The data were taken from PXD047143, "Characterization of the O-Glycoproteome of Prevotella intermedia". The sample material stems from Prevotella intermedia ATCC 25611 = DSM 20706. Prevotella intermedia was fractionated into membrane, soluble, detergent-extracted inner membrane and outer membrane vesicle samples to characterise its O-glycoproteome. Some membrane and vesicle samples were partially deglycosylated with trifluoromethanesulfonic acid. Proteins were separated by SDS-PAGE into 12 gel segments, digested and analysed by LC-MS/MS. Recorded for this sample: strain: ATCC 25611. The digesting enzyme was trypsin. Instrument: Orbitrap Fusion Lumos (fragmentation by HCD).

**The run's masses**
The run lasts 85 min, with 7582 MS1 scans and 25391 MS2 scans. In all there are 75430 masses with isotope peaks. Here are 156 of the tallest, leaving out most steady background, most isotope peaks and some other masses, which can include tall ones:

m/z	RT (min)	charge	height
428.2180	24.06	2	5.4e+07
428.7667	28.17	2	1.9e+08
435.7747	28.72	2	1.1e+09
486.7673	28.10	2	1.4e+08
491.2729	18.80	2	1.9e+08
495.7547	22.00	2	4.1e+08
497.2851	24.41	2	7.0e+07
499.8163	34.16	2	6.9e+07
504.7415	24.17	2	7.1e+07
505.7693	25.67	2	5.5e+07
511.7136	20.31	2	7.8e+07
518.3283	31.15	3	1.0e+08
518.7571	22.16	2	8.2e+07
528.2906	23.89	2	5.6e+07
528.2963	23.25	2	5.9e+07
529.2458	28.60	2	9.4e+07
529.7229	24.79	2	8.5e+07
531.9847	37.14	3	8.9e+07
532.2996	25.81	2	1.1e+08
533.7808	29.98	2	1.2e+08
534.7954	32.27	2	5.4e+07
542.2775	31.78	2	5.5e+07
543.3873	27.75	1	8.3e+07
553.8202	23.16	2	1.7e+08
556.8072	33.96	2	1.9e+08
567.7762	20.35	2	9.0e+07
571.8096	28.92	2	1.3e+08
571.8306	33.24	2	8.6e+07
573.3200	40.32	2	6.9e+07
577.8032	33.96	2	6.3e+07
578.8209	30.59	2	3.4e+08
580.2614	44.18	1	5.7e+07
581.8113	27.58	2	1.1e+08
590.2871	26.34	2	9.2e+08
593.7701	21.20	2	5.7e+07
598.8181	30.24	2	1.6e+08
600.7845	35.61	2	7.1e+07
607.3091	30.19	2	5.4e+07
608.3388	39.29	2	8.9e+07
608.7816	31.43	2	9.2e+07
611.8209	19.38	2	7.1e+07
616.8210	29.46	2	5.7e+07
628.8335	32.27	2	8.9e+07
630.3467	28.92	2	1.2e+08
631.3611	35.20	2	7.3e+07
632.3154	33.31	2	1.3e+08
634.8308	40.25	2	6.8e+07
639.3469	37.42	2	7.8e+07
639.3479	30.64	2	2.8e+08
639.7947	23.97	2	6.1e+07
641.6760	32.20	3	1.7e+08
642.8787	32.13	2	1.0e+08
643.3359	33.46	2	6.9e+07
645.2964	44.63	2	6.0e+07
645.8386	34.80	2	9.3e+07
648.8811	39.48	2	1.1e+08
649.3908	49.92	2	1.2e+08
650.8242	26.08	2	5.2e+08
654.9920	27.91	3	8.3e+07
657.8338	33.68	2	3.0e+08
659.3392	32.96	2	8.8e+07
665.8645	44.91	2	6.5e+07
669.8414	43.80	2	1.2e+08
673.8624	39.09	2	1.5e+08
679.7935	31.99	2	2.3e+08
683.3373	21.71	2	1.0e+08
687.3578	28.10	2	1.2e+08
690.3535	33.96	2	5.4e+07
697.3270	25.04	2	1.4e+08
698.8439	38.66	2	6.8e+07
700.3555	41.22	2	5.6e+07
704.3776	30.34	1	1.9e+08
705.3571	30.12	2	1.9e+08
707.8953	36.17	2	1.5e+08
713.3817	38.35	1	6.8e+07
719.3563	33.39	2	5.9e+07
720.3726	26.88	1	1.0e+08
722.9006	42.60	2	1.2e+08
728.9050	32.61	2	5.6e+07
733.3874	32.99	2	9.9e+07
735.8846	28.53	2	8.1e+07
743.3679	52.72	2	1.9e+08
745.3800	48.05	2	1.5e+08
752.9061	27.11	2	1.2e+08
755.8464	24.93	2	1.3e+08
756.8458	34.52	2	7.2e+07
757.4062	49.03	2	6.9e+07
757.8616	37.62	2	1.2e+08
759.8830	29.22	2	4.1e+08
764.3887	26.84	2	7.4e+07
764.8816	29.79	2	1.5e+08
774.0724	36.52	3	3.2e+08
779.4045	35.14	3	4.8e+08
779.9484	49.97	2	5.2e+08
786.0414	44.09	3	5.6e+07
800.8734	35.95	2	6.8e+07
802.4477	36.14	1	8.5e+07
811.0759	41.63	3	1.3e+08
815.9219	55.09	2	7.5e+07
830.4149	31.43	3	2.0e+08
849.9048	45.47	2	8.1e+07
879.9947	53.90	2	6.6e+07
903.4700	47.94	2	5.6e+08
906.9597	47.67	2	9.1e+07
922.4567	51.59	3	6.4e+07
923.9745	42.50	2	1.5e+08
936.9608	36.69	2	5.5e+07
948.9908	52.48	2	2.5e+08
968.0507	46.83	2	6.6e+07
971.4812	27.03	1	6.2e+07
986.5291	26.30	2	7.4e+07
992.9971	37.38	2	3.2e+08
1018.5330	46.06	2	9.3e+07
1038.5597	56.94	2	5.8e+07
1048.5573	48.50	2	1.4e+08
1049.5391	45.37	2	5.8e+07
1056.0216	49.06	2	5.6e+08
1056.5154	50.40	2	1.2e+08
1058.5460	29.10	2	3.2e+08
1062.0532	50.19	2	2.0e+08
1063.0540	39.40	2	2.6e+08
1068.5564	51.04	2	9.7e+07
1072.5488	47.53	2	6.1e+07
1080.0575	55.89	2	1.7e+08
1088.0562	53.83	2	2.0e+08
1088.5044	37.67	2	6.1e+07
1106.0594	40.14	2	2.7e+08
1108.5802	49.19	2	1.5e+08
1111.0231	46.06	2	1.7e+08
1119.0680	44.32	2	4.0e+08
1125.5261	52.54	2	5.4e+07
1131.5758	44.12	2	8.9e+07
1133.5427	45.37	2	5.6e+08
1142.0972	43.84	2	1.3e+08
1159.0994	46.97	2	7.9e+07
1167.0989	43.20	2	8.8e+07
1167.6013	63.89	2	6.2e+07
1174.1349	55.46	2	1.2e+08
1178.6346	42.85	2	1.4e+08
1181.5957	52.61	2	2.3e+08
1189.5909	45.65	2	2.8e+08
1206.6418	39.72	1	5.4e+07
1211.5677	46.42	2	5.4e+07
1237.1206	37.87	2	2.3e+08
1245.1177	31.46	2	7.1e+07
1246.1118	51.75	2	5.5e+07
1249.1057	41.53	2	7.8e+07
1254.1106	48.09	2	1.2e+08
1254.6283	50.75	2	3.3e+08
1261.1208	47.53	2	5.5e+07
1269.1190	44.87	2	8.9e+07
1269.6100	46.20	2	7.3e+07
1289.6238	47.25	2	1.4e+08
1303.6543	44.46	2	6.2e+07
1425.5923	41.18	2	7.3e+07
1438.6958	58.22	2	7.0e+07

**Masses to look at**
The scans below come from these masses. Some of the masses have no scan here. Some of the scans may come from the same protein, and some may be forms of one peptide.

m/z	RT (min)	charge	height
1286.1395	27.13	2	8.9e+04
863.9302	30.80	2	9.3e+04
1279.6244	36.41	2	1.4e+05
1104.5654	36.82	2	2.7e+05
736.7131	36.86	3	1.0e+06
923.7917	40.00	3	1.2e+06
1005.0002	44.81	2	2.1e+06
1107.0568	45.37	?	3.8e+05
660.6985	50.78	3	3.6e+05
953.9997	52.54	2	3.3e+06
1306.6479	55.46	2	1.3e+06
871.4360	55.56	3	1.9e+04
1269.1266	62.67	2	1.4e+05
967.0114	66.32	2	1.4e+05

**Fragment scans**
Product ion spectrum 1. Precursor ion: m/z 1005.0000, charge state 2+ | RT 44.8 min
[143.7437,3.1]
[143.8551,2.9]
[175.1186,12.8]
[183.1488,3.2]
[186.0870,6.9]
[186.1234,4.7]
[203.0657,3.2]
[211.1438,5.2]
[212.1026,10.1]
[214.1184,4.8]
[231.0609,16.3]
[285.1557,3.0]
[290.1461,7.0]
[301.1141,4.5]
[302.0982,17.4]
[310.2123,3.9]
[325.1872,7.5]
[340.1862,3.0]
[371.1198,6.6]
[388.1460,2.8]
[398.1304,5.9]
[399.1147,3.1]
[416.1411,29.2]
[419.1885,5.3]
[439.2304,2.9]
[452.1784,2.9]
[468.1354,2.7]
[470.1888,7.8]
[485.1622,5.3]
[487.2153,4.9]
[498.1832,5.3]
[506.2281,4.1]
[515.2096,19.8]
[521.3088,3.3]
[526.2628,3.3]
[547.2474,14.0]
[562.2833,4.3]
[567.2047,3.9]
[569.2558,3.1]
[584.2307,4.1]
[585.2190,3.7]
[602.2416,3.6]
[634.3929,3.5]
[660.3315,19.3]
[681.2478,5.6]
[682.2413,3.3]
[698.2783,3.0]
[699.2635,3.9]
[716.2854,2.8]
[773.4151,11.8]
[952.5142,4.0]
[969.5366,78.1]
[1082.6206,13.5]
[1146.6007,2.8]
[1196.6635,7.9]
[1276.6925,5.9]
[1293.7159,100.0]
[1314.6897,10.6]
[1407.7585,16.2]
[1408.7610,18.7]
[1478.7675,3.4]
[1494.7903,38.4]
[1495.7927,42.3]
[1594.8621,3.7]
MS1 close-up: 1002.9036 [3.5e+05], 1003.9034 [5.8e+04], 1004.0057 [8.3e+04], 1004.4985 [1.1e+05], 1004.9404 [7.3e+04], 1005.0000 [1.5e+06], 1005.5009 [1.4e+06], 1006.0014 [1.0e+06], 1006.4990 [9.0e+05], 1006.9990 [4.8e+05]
What it could be:
1) DDANVSNPNLPVIIQEDR (99%)
Fragment assignments: 1293.7159 (y11), 969.5366 (y8), 1495.7927 (y13 13C), 1494.7903 (y13), 416.1411 (b4), 515.2096 (b5), 660.3315 (y5), 1408.7610 (y12 13C), 302.0982 (b3), 231.0609 (b2), 1407.7585 (y12), 547.2474 (y4), 1082.6206 (y9), 175.1186 (y1), 773.4151 (y6), 212.1026 (internal-NP), 1196.6635 (y10), 325.1872 (internal-PNL), 290.1461 (y2), 186.0870 (internal-AN), 398.1304 (b4-H2O), 1276.6925 (y11-NH3), 498.1832 (b5-NH3), 419.1885 (y3), 211.1438 (internal-LP), 487.2153 (a5), 214.1184 (internal-NV), 186.1234 (internal-NV-CO), 301.1141 (internal-DAN), 584.2307 (b6-H2O), 952.5142 (y8-NH3), 699.2635 (b7-NH3), 310.2123 (internal-LPV), 585.2190 (b6-NH3), 602.2416 (b6), 634.3929 (internal-PNLPVI), 521.3088 (internal-PNLPV), 183.1488 (internal-LP-CO), 203.0657 (a2), 399.1147 (b4-NH3), 698.2783 (b7-H2O), 285.1557 (internal-ANV), 439.2304 (internal-NPNL), 388.1460 (a4), 716.2854 (b7)

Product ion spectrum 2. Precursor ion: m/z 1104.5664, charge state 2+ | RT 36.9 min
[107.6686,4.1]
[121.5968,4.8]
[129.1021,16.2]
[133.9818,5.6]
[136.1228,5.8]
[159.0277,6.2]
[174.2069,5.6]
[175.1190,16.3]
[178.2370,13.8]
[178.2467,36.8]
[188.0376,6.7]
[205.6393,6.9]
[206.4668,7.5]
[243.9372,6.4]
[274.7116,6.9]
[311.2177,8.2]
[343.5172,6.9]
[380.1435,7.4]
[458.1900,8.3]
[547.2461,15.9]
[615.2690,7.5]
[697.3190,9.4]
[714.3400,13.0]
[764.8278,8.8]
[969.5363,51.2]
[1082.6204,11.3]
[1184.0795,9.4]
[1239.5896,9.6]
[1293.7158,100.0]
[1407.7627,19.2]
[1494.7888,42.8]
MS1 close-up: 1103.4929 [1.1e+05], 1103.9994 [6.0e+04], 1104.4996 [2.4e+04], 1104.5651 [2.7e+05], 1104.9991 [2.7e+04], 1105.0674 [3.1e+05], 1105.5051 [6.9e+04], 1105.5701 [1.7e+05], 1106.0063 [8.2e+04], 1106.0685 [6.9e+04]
Relative to scan 1, the neutral mass is about 199.13 Da heavier. The peaks in common include that scan's y1, y4, y8, y9, y11, y12 and y13. Moved by the same mass: scan 1's b4 to 615.2690 (b6 here), b5 to 714.3400 (b7 here).
What it could be:
1) AKDDANVSNPNLPVIIQEDR (90%)
Fragment assignments: 1293.7158 (y11), 969.5363 (y8), 1494.7888 (y13), 1407.7627 (y12), 175.1190 (y1), 547.2461 (y4), 714.3400 (b7), 1082.6204 (y9), 1239.5896 (b12), 697.3190 (b7-NH3), 615.2690 (b6)

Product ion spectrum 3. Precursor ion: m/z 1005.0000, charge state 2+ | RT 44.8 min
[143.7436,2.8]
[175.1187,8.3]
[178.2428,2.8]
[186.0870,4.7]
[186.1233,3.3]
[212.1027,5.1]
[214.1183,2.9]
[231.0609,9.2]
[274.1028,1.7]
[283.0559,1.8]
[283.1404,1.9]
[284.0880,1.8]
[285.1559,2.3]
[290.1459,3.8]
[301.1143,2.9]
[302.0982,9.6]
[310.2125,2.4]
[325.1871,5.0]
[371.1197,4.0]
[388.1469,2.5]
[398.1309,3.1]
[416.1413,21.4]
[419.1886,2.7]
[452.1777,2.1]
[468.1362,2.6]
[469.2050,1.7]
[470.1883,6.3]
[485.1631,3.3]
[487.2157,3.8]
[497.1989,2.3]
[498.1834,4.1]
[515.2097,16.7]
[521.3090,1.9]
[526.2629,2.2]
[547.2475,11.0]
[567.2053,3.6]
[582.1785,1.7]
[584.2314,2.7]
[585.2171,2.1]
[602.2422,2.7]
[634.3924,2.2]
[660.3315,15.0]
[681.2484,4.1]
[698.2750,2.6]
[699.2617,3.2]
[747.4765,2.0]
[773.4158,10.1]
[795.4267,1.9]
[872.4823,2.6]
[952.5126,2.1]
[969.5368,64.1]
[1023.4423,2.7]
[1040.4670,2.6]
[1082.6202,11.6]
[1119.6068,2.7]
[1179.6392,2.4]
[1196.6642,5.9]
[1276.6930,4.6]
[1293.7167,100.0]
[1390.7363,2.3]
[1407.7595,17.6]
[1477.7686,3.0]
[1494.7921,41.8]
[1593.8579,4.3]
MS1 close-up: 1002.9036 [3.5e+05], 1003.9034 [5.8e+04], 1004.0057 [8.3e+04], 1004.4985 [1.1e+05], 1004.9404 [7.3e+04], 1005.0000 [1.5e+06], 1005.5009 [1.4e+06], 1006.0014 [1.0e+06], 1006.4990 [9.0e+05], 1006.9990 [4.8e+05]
The same precursor as scan 1 and at about the same time. Recurring here: scan 1's y5, y6, y8, y9, y10, y11, y12 and y13.
What it could be:
1) DDANVSNPNLPVIIQEDR (99%)
Fragment assignments: 1293.7167 (y11), 969.5368 (y8), 1494.7921 (y13), 416.1413 (b4), 1407.7595 (y12), 515.2097 (b5), 660.3315 (y5), 1082.6202 (y9), 547.2475 (y4), 773.4158 (y6), 302.0982 (b3), 231.0609 (b2), 175.1187 (y1), 1196.6642 (y10), 212.1027 (internal-NP), 325.1871 (internal-PNL), 186.0870 (internal-AN), 1276.6930 (y11-NH3), 1593.8579 (y14), 498.1834 (b5-NH3), 290.1459 (y2), 487.2157 (a5), 186.1233 (internal-NV-CO), 699.2617 (b7-NH3), 398.1309 (b4-H2O), 1477.7686 (y13-NH3), 214.1183 (internal-NV), 301.1143 (internal-DAN), 1023.4423 (b10-NH3), 419.1886 (y3), 602.2422 (b6), 584.2314 (b6-H2O), 698.2750 (b7-H2O), 872.4823 (y7), 1040.4670 (b10), 388.1469 (a4), 310.2125 (internal-LPV), 1179.6392 (y10-NH3), 1390.7363 (y12-NH3), 497.1989 (b5-H2O), 285.1559 (internal-ANV), 634.3924 (internal-PNLPVI), 952.5126 (y8-NH3), 585.2171 (b6-NH3), 521.3090 (internal-PNLPV), 284.0880 (b3-H2O), 274.1028 (a3)

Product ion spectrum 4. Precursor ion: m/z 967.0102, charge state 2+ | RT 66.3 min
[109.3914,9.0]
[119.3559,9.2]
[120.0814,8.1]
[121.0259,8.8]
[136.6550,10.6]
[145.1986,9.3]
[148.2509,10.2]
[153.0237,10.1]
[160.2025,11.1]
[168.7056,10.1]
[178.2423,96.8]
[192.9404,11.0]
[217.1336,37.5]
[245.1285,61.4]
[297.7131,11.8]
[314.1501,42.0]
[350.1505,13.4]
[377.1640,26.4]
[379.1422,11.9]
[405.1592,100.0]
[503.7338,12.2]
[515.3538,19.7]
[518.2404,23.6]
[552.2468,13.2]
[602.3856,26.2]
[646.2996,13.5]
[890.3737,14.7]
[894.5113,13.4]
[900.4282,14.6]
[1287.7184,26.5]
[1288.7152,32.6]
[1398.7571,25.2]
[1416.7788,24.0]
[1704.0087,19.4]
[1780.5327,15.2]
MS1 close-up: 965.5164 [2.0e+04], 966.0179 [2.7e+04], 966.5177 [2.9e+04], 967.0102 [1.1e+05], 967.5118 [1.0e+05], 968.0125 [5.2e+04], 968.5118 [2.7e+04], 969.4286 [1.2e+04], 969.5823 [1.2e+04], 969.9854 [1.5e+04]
What it could be:
1) [Delta:H(2)C(2)]-FAC[Carbamidomethyl]LQEDLNTLSGVLVK (40%)
Fragment assignments: 405.1592 (b3), 245.1285 (b2), 217.1336 (a2), 1288.7152 (y12 13C), 1287.7184 (y12), 377.1640 (a3), 602.3856 (y6), 1398.7571 (y13-NH3), 518.2404 (b4), 515.3538 (y5), 890.3737 (b7), 646.2996 (b5), 120.0814 (immonium F)

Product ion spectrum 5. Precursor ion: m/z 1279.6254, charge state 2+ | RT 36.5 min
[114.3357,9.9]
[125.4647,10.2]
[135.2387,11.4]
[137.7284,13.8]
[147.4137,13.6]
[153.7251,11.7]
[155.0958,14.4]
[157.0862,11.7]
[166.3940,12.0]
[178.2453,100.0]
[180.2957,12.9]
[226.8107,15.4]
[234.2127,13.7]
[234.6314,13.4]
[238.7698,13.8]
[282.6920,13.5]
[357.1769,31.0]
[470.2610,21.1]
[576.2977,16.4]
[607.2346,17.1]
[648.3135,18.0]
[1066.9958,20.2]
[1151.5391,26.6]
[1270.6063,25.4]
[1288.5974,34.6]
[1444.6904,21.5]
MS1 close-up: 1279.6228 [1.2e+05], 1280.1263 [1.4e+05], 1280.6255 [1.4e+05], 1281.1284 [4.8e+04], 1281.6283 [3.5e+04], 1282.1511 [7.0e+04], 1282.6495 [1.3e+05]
What it could be: unassigned

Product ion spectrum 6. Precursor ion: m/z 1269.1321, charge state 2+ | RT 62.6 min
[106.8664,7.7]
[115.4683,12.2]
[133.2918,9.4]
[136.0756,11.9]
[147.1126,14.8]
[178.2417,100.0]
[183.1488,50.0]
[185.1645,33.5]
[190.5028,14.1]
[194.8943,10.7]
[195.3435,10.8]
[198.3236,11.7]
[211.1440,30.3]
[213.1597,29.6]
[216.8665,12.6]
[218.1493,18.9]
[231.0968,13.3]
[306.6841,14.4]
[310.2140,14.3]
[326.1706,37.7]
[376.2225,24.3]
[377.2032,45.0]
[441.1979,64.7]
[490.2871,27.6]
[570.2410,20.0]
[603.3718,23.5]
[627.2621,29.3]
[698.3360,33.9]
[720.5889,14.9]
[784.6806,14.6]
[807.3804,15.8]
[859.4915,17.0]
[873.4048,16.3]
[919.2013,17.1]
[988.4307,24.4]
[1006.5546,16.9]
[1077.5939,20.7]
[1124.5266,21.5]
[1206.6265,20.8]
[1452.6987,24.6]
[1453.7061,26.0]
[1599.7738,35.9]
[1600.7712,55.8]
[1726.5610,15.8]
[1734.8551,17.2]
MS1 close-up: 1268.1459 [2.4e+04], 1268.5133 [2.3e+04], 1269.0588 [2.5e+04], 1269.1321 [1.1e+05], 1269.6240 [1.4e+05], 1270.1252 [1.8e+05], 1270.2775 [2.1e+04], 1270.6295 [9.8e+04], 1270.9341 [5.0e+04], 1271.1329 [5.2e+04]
What it could be:
1) VIPIDDEGVFDMEAFQQLITEK (99%)
Fragment assignments: 441.1979 (internal-PIDD), 1600.7712 (y13 13C), 377.2032 (y3), 326.1706 (internal-PID), 1599.7738 (y13), 185.1645 (a2), 213.1597 (b2), 627.2621 (internal-PIDDEG), 490.2871 (y4), 1453.7061 (y12 13C), 1452.6987 (y12), 603.3718 (y5), 1206.6265 (y10), 1077.5939 (y9), 570.2410 (internal-PIDDE), 859.4915 (y7), 1006.5546 (y8), 147.1126 (y1), 310.2140 (b3)

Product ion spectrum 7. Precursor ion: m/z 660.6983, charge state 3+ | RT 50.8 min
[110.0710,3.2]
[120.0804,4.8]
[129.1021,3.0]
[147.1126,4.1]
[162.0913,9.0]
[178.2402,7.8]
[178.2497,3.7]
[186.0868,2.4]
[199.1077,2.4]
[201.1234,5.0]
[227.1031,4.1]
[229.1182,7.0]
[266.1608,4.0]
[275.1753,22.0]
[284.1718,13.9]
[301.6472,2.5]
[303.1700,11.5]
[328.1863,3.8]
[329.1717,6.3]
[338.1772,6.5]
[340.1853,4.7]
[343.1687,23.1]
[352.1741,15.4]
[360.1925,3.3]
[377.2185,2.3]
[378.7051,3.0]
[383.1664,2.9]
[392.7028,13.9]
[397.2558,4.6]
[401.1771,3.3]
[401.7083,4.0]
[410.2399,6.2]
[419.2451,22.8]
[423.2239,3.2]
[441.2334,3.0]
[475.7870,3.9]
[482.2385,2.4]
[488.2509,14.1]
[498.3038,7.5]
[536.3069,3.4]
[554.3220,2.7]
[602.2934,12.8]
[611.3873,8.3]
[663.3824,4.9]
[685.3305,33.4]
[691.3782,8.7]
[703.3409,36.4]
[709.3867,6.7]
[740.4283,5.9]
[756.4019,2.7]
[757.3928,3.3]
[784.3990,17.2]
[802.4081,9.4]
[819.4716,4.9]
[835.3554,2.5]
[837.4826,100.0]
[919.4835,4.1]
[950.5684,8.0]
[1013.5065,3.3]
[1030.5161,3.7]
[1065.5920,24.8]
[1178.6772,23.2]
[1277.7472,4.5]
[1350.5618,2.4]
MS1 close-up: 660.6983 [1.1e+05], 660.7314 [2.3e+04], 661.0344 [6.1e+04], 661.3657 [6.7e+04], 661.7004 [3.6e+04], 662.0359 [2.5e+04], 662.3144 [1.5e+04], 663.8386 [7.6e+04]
What it could be:
1) [Delta:H(2)C(2)]-IYGQNTVIDIPELTLHK (90%)
Fragment assignments: 837.4826 (y7), 703.3409 (b6), 685.3305 (b6-H2O), 1065.5920 (y9), 1178.6772 (y10), 419.2451 (y7++), 275.1753 (a2), 784.3990 (b7-H2O), 488.2509 (b4), 284.1718 (y2), 602.2934 (b5), 303.1700 (b2), 802.4081 (b7), 691.3782 (internal-PELTLH), 611.3873 (y5), 950.5684 (y8), 498.3038 (y4), 229.1182 (internal-ID), 410.2399 (y7-H2O++), 740.4283 (y6), 201.1234 (internal-TV), 819.4716 (y7-H2O), 340.1853 (internal-IPE), 397.2558 (y3), 1277.7472 (y11), 227.1031 (internal-PE), 147.1126 (y1), 266.1608 (y2-H2O), 475.7870 (y8++), 328.1863 (internal-VID), 1030.5161 (b9), 360.1925 (b3), 401.1771 (internal-GQNT), 110.0710 (immonium H), 441.2334 (internal-PELT), 129.1021 (y1-H2O), 554.3220 (internal-PELTL), 199.1077 (internal-PE-CO), 186.0868 (internal-GQ)

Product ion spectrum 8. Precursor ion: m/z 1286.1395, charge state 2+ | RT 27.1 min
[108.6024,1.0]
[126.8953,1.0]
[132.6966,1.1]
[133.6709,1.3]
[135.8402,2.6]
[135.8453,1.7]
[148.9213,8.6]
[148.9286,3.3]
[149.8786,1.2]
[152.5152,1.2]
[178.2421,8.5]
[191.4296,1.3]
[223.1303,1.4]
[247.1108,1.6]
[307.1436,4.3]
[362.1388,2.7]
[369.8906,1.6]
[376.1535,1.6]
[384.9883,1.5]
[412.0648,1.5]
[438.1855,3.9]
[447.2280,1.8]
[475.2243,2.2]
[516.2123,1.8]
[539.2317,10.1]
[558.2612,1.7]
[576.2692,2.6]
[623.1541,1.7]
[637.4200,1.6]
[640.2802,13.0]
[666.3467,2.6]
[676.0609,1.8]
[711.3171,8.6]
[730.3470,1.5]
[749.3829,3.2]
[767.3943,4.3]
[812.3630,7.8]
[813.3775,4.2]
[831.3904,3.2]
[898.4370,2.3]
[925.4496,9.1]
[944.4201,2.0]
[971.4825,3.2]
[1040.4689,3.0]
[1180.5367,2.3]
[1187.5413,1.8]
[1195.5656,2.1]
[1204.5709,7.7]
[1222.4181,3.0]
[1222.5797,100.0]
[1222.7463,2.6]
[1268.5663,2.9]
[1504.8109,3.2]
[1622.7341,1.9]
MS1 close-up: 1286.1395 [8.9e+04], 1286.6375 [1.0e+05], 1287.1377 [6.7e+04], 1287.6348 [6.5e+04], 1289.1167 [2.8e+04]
What it could be: no confident match

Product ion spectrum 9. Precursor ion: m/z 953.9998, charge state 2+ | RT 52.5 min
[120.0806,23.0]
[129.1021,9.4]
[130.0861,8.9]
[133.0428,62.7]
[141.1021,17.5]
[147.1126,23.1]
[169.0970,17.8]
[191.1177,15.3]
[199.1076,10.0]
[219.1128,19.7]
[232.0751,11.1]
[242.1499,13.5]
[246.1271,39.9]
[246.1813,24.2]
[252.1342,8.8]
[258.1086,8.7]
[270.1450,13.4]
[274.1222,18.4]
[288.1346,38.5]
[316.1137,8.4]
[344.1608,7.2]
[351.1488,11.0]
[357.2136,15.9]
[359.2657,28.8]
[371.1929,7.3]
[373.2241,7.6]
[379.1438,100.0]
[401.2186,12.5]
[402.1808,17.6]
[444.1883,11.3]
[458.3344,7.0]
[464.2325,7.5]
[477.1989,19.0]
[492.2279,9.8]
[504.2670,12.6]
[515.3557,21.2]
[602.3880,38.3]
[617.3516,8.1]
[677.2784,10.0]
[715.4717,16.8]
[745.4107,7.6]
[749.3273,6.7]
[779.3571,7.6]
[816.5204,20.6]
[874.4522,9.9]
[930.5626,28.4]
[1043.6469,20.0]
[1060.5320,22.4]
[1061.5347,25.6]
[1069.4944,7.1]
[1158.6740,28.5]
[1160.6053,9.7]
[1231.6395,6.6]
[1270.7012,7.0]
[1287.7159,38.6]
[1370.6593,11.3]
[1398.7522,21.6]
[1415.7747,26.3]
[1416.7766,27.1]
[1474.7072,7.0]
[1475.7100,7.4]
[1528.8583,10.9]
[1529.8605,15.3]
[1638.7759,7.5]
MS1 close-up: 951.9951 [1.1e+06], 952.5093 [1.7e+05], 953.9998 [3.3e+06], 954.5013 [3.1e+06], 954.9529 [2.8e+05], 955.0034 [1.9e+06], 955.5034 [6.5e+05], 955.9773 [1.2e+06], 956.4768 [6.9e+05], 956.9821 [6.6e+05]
What it could be:
1) FAC[Carbamidomethyl]LQEDLNTLSGVLVK (99%)
Fragment assignments: 379.1438 (b3), 133.0428 (immonium C(cam)), 246.1271 (internal-C[Carbamidomethyl]L-CO), 1287.7159 (y12), 602.3880 (y6), 359.2657 (y3), 1158.6740 (y11), 930.5626 (y9), 1416.7766 (y13 13C), 1415.7747 (y13), 246.1813 (y2), 147.1126 (y1), 120.0806 (immonium F), 1398.7522 (y13-NH3), 515.3557 (y5), 816.5204 (y8), 1043.6469 (y10), 219.1128 (b2), 274.1222 (internal-C[Carbamidomethyl]L), 402.1808 (internal-C[Carbamidomethyl]LQ), 715.4717 (y7), 357.2136 (internal-LSGV), 1529.8605 (y14 13C), 191.1177 (a2), 242.1499 (internal-LQ), 232.0751 (internal-AC[Carbamidomethyl]), 351.1488 (a3), 1528.8583 (y14), 492.2279 (b4), 129.1021 (y1-H2O), 130.0861 (y1-NH3), 258.1086 (internal-QE), 464.2325 (a4), 371.1929 (internal-LQE), 458.3344 (y4), 1270.7012 (y12-NH3), 749.3273 (b6)

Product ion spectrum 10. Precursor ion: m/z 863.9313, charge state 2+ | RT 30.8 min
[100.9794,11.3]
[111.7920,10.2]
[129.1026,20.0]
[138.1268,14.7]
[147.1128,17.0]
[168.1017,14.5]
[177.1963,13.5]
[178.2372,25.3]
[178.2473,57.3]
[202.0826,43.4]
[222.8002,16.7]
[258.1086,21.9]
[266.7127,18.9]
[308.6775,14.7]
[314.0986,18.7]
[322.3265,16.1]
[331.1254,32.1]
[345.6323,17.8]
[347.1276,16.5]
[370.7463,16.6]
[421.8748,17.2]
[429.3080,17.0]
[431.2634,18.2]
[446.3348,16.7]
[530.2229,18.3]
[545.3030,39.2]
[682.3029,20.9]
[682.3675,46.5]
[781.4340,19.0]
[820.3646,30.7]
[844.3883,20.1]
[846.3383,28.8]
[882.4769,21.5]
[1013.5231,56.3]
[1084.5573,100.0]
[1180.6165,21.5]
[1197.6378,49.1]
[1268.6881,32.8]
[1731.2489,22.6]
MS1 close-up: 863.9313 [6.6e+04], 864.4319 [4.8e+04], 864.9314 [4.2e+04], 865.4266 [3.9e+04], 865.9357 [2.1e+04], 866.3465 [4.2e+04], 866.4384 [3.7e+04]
What it could be:
1) SNEQALAMTVHNLGNK (99%)
Fragment assignments: 1084.5573 (y10), 1013.5231 (y9), 1197.6378 (y11), 682.3675 (y6), 202.0826 (b2), 545.3030 (y5), 1268.6881 (y12), 331.1254 (b3), 258.1086 (internal-EQ), 1180.6165 (y11-NH3), 882.4769 (y8), 129.1026 (y1-H2O), 781.4340 (y7), 314.0986 (b3-NH3), 530.2229 (b5), 431.2634 (y4), 147.1128 (y1)

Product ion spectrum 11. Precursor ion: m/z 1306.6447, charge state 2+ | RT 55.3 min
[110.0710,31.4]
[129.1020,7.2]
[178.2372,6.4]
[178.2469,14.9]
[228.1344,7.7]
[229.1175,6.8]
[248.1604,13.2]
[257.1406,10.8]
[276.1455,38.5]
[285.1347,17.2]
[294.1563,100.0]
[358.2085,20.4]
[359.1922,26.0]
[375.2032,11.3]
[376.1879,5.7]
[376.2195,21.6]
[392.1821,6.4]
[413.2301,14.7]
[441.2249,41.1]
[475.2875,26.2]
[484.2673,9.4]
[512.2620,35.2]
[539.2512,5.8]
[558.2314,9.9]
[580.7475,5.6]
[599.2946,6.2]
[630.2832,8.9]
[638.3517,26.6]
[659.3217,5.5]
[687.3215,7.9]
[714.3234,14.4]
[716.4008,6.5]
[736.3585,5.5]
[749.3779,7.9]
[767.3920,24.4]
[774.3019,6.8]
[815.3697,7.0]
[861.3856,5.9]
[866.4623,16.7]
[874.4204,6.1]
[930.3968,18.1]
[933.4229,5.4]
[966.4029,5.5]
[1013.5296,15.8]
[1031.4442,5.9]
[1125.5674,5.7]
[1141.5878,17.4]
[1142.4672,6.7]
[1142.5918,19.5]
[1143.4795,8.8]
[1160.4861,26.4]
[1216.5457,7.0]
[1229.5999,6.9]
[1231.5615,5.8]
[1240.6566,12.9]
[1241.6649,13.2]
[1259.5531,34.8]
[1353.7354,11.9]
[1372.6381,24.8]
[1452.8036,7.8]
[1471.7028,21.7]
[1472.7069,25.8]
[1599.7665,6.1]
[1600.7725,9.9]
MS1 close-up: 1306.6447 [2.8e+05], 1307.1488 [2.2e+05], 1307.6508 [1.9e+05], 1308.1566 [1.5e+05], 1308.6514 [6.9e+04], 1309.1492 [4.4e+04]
What it could be:
1) GVHFASDTDTEVLVQFVEYVQTK (99%)
Fragment assignments: 294.1563 (b3), 441.2249 (b4), 276.1455 (b3-H2O), 512.2620 (b5), 1259.5531 (b12), 110.0710 (immonium H), 638.3517 (y5), 1160.4861 (b11), 475.2875 (y4), 359.1922 (y3-NH3), 1472.7069 (b14 13C), 1372.6381 (b13), 767.3920 (y6), 1471.7028 (b14), 376.2195 (y3), 358.2085 (y3-H2O), 1142.5918 (y9 13C), 930.3968 (b9), 1141.5878 (y9), 285.1347 (internal-HF), 866.4623 (y7), 1013.5296 (y8), 413.2301 (a4), 714.3234 (b7), 248.1604 (y2), 1241.6649 (y10 13C), 1240.6566 (y10), 1353.7354 (y11), 375.2032 (internal-VQF), 257.1406 (internal-HF-CO), 1600.7725 (b15 13C), 484.2673 (a5), 630.2832 (b12++), 1143.4795 (b11-H2O 13C), 749.3779 (y6-H2O), 1452.8036 (y12), 228.1344 (internal-VQ), 129.1020 (a2), 815.3697 (b8), 229.1175 (internal-EV), 1142.4672 (b11-H2O), 392.1821 (internal-VEY), 599.2946 (b6), 1599.7665 (b15), 1031.4442 (b10), 539.2512 (internal-FVEY), 1231.5615 (a12), 376.1879 (internal-FVE), 580.7475 (b11++), 736.3585 (b14++)

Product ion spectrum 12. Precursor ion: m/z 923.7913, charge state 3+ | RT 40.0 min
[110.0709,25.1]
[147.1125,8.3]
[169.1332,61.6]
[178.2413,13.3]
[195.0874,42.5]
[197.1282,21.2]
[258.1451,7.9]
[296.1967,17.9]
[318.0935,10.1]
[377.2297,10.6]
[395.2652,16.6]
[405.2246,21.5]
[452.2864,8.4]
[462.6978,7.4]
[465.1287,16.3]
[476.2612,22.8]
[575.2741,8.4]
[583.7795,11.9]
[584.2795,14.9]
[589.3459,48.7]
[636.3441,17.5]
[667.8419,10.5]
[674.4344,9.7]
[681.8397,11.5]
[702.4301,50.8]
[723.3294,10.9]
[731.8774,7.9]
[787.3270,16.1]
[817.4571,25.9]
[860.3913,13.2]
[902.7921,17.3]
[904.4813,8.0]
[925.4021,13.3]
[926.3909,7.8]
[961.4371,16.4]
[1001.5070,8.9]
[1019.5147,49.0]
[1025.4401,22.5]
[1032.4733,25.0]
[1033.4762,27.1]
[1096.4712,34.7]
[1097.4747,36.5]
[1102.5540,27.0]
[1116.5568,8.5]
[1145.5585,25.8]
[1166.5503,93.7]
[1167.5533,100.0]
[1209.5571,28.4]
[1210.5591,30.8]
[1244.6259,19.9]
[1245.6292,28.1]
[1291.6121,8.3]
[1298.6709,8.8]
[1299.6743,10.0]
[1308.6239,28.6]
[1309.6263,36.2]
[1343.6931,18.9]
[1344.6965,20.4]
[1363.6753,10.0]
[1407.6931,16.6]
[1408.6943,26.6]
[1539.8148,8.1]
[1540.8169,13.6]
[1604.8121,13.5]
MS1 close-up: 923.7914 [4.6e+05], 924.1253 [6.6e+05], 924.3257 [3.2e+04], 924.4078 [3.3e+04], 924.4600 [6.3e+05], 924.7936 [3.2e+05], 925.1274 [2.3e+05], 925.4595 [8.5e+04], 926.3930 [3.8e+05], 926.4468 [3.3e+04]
What it could be:
1) HGPIALIDSDM[Oxidation]PVVVIATHNSM[Oxidation]YEK (99%)
Fragment assignments: 1167.5533 (b11 13C), 1166.5503 (b11), 169.1332 (internal-PV-CO), 702.4301 (b7), 1019.5147 (b10), 589.3459 (b6), 195.0874 (b2), 1097.4747 (y9 13C), 1309.6263 (y11 13C), 1096.4712 (y9), 1210.5591 (y10 13C), 1308.6239 (y11), 1209.5571 (y10), 1245.6292 (y11-CH4SO 13C), 1033.4762 (y9-CH4SO 13C), 1102.5540 (b11-CH4SO), 1408.6943 (y12 13C), 817.4571 (b8), 1145.5585 (y10-CH4SO), 110.0709 (immonium H), 1032.4733 (y9-CH4SO), 476.2612 (b5), 1025.4401 (y8), 405.2246 (b4), 197.1282 (internal-PV), 1344.6965 (y12-CH4SO 13C), 1244.6259 (y11-CH4SO), 1343.6931 (y12-CH4SO), 296.1967 (internal-PVV), 1407.6931 (y12), 395.2652 (internal-PIAL), 961.4371 (y8-CH4SO), 465.1287 (internal-DSDM[Oxidation]), 787.3270 (y6), 584.2795 (b11++ 13C), 1540.8169 (y14-CH4SO 13C), 860.3913 (y7-CH4SO), 583.7795 (b11++), 681.8397 (b13++), 723.3294 (y6-CH4SO), 377.2297 (a4), 318.0935 (internal-DSD), 1299.6743 (b13-CH4SO 13C), 674.4344 (a7), 1001.5070 (b10-H2O), 1298.6709 (b13-CH4SO), 147.1125 (y1), 1539.8148 (y14-CH4SO), 904.4813 (b9), 258.1451 (y2-H2O), 462.6978 (y7++)

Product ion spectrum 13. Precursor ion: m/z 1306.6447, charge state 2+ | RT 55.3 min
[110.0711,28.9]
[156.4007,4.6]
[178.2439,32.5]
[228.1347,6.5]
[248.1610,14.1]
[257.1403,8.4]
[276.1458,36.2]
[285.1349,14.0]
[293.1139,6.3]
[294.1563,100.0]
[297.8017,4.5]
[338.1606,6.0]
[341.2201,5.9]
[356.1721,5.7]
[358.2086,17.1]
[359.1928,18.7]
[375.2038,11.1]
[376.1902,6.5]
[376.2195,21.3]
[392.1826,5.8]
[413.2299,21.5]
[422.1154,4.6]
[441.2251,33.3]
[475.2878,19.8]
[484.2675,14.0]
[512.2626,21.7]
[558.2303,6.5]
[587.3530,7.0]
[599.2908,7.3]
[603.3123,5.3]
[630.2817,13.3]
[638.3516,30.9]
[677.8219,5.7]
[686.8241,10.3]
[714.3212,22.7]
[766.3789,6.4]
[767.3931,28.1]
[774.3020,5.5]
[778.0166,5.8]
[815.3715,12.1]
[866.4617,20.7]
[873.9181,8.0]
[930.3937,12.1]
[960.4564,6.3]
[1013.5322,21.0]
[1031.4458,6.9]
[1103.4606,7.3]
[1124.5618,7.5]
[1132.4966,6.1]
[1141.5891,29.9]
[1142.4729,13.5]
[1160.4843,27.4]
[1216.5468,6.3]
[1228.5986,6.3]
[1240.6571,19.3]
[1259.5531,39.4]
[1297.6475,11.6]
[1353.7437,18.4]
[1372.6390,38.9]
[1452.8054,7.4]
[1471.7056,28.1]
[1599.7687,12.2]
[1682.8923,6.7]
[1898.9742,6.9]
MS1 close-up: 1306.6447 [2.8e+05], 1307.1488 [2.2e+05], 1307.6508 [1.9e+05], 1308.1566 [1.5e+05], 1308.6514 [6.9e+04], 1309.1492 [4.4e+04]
The same precursor as scan 11 and at about the same time. The peaks in common include scan 11's y5, y6, y7, y8, y9, y10, y11 and y12.
What it could be:
1) GVHFASDTDTEVLVQFVEYVQTK (99%)
Fragment assignments: 294.1563 (b3), 1259.5531 (b12), 1372.6390 (b13), 276.1458 (b3-H2O), 441.2251 (b4), 638.3516 (y5), 1141.5891 (y9), 110.0711 (immonium H), 1471.7056 (b14), 767.3931 (y6), 1160.4843 (b11), 714.3212 (b7), 512.2626 (b5), 413.2299 (a4), 376.2195 (y3), 1013.5322 (y8), 866.4617 (y7), 475.2878 (y4), 1240.6571 (y10), 359.1928 (y3-NH3), 1353.7437 (y11), 358.2086 (y3-H2O), 248.1610 (y2), 484.2675 (a5), 285.1349 (internal-HF), 1142.4729 (b11-H2O), 630.2817 (b12++), 1599.7687 (b15), 815.3715 (b8), 930.3937 (b9), 1297.6475 (p-H2O++), 375.2038 (internal-VQF), 686.8241 (b13++), 257.1403 (internal-HF-CO), 873.9181 (b16++), 1124.5618 (y9-NH3), 1452.8054 (y12), 599.2908 (b6), 1898.9742 (y16), 1031.4458 (b10), 1682.8923 (y14), 228.1347 (internal-VQ), 1228.5986 (y21++), 293.1139 (internal-EY), 1132.4966 (a11), 341.2201 (internal-LVQ), 392.1826 (internal-VEY), 677.8219 (b13-H2O++), 356.1721 (internal-HFA)

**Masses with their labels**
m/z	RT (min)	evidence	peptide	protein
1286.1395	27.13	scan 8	unknown	-
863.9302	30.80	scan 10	SNEQALAMTVHNLGNK	sprA
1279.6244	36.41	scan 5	unknown	-
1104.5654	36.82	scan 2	AKDDANVSNPNLPVIIQEDR	Lipoprotein (A0AAJ3RRU5)
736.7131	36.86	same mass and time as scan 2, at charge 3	AKDDANVSNPNLPVIIQEDR	Lipoprotein (A0AAJ3RRU5)
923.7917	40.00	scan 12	HGPIALIDSDM[Oxidation]PVVVIATHNSM[Oxidation]YEK	glmS
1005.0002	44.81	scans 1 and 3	DDANVSNPNLPVIIQEDR	Lipoprotein (A0AAJ3RRU5)
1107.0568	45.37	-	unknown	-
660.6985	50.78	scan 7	[Delta:H(2)C(2)]-IYGQNTVIDIPELTLHK	ABC transporter ATP-binding protein (A0A3R8HJJ5)
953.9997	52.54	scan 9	FAC[Carbamidomethyl]LQEDLNTLSGVLVK	Lipoprotein (A0AAJ3RRU5)
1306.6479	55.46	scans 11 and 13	GVHFASDTDTEVLVQFVEYVQTK	glmS
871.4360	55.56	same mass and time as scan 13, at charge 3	GVHFASDTDTEVLVQFVEYVQTK	glmS
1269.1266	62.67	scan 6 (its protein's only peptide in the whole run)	VIPIDDEGVFDMEAFQQLITEK	Probable cysteine desulfurase (A0A0S3UKR5) (rests on one peptide)
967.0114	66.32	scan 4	[Delta:H(2)C(2)]-FAC[Carbamidomethyl]LQEDLNTLSGVLVK (only a guess)	Lipoprotein (A0AAJ3RRU5), if the peptide is right

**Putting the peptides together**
- Scans 1, 2, 3 and 9: 3 peptides of Lipoprotein (CTM53_03690, A0AAJ3RRU5). These scans cover residues 43-62 and 175-191 of its 293 residues. Scan 4 may belong here too.
- Scans 11, 12 and 13: 2 peptides of Glutamine--fructose-6-phosphate aminotransferase [isomerizing] (glmS, A0A1P8JKJ2). These scans cover residues 119-141 and 511-535 of its 615 residues.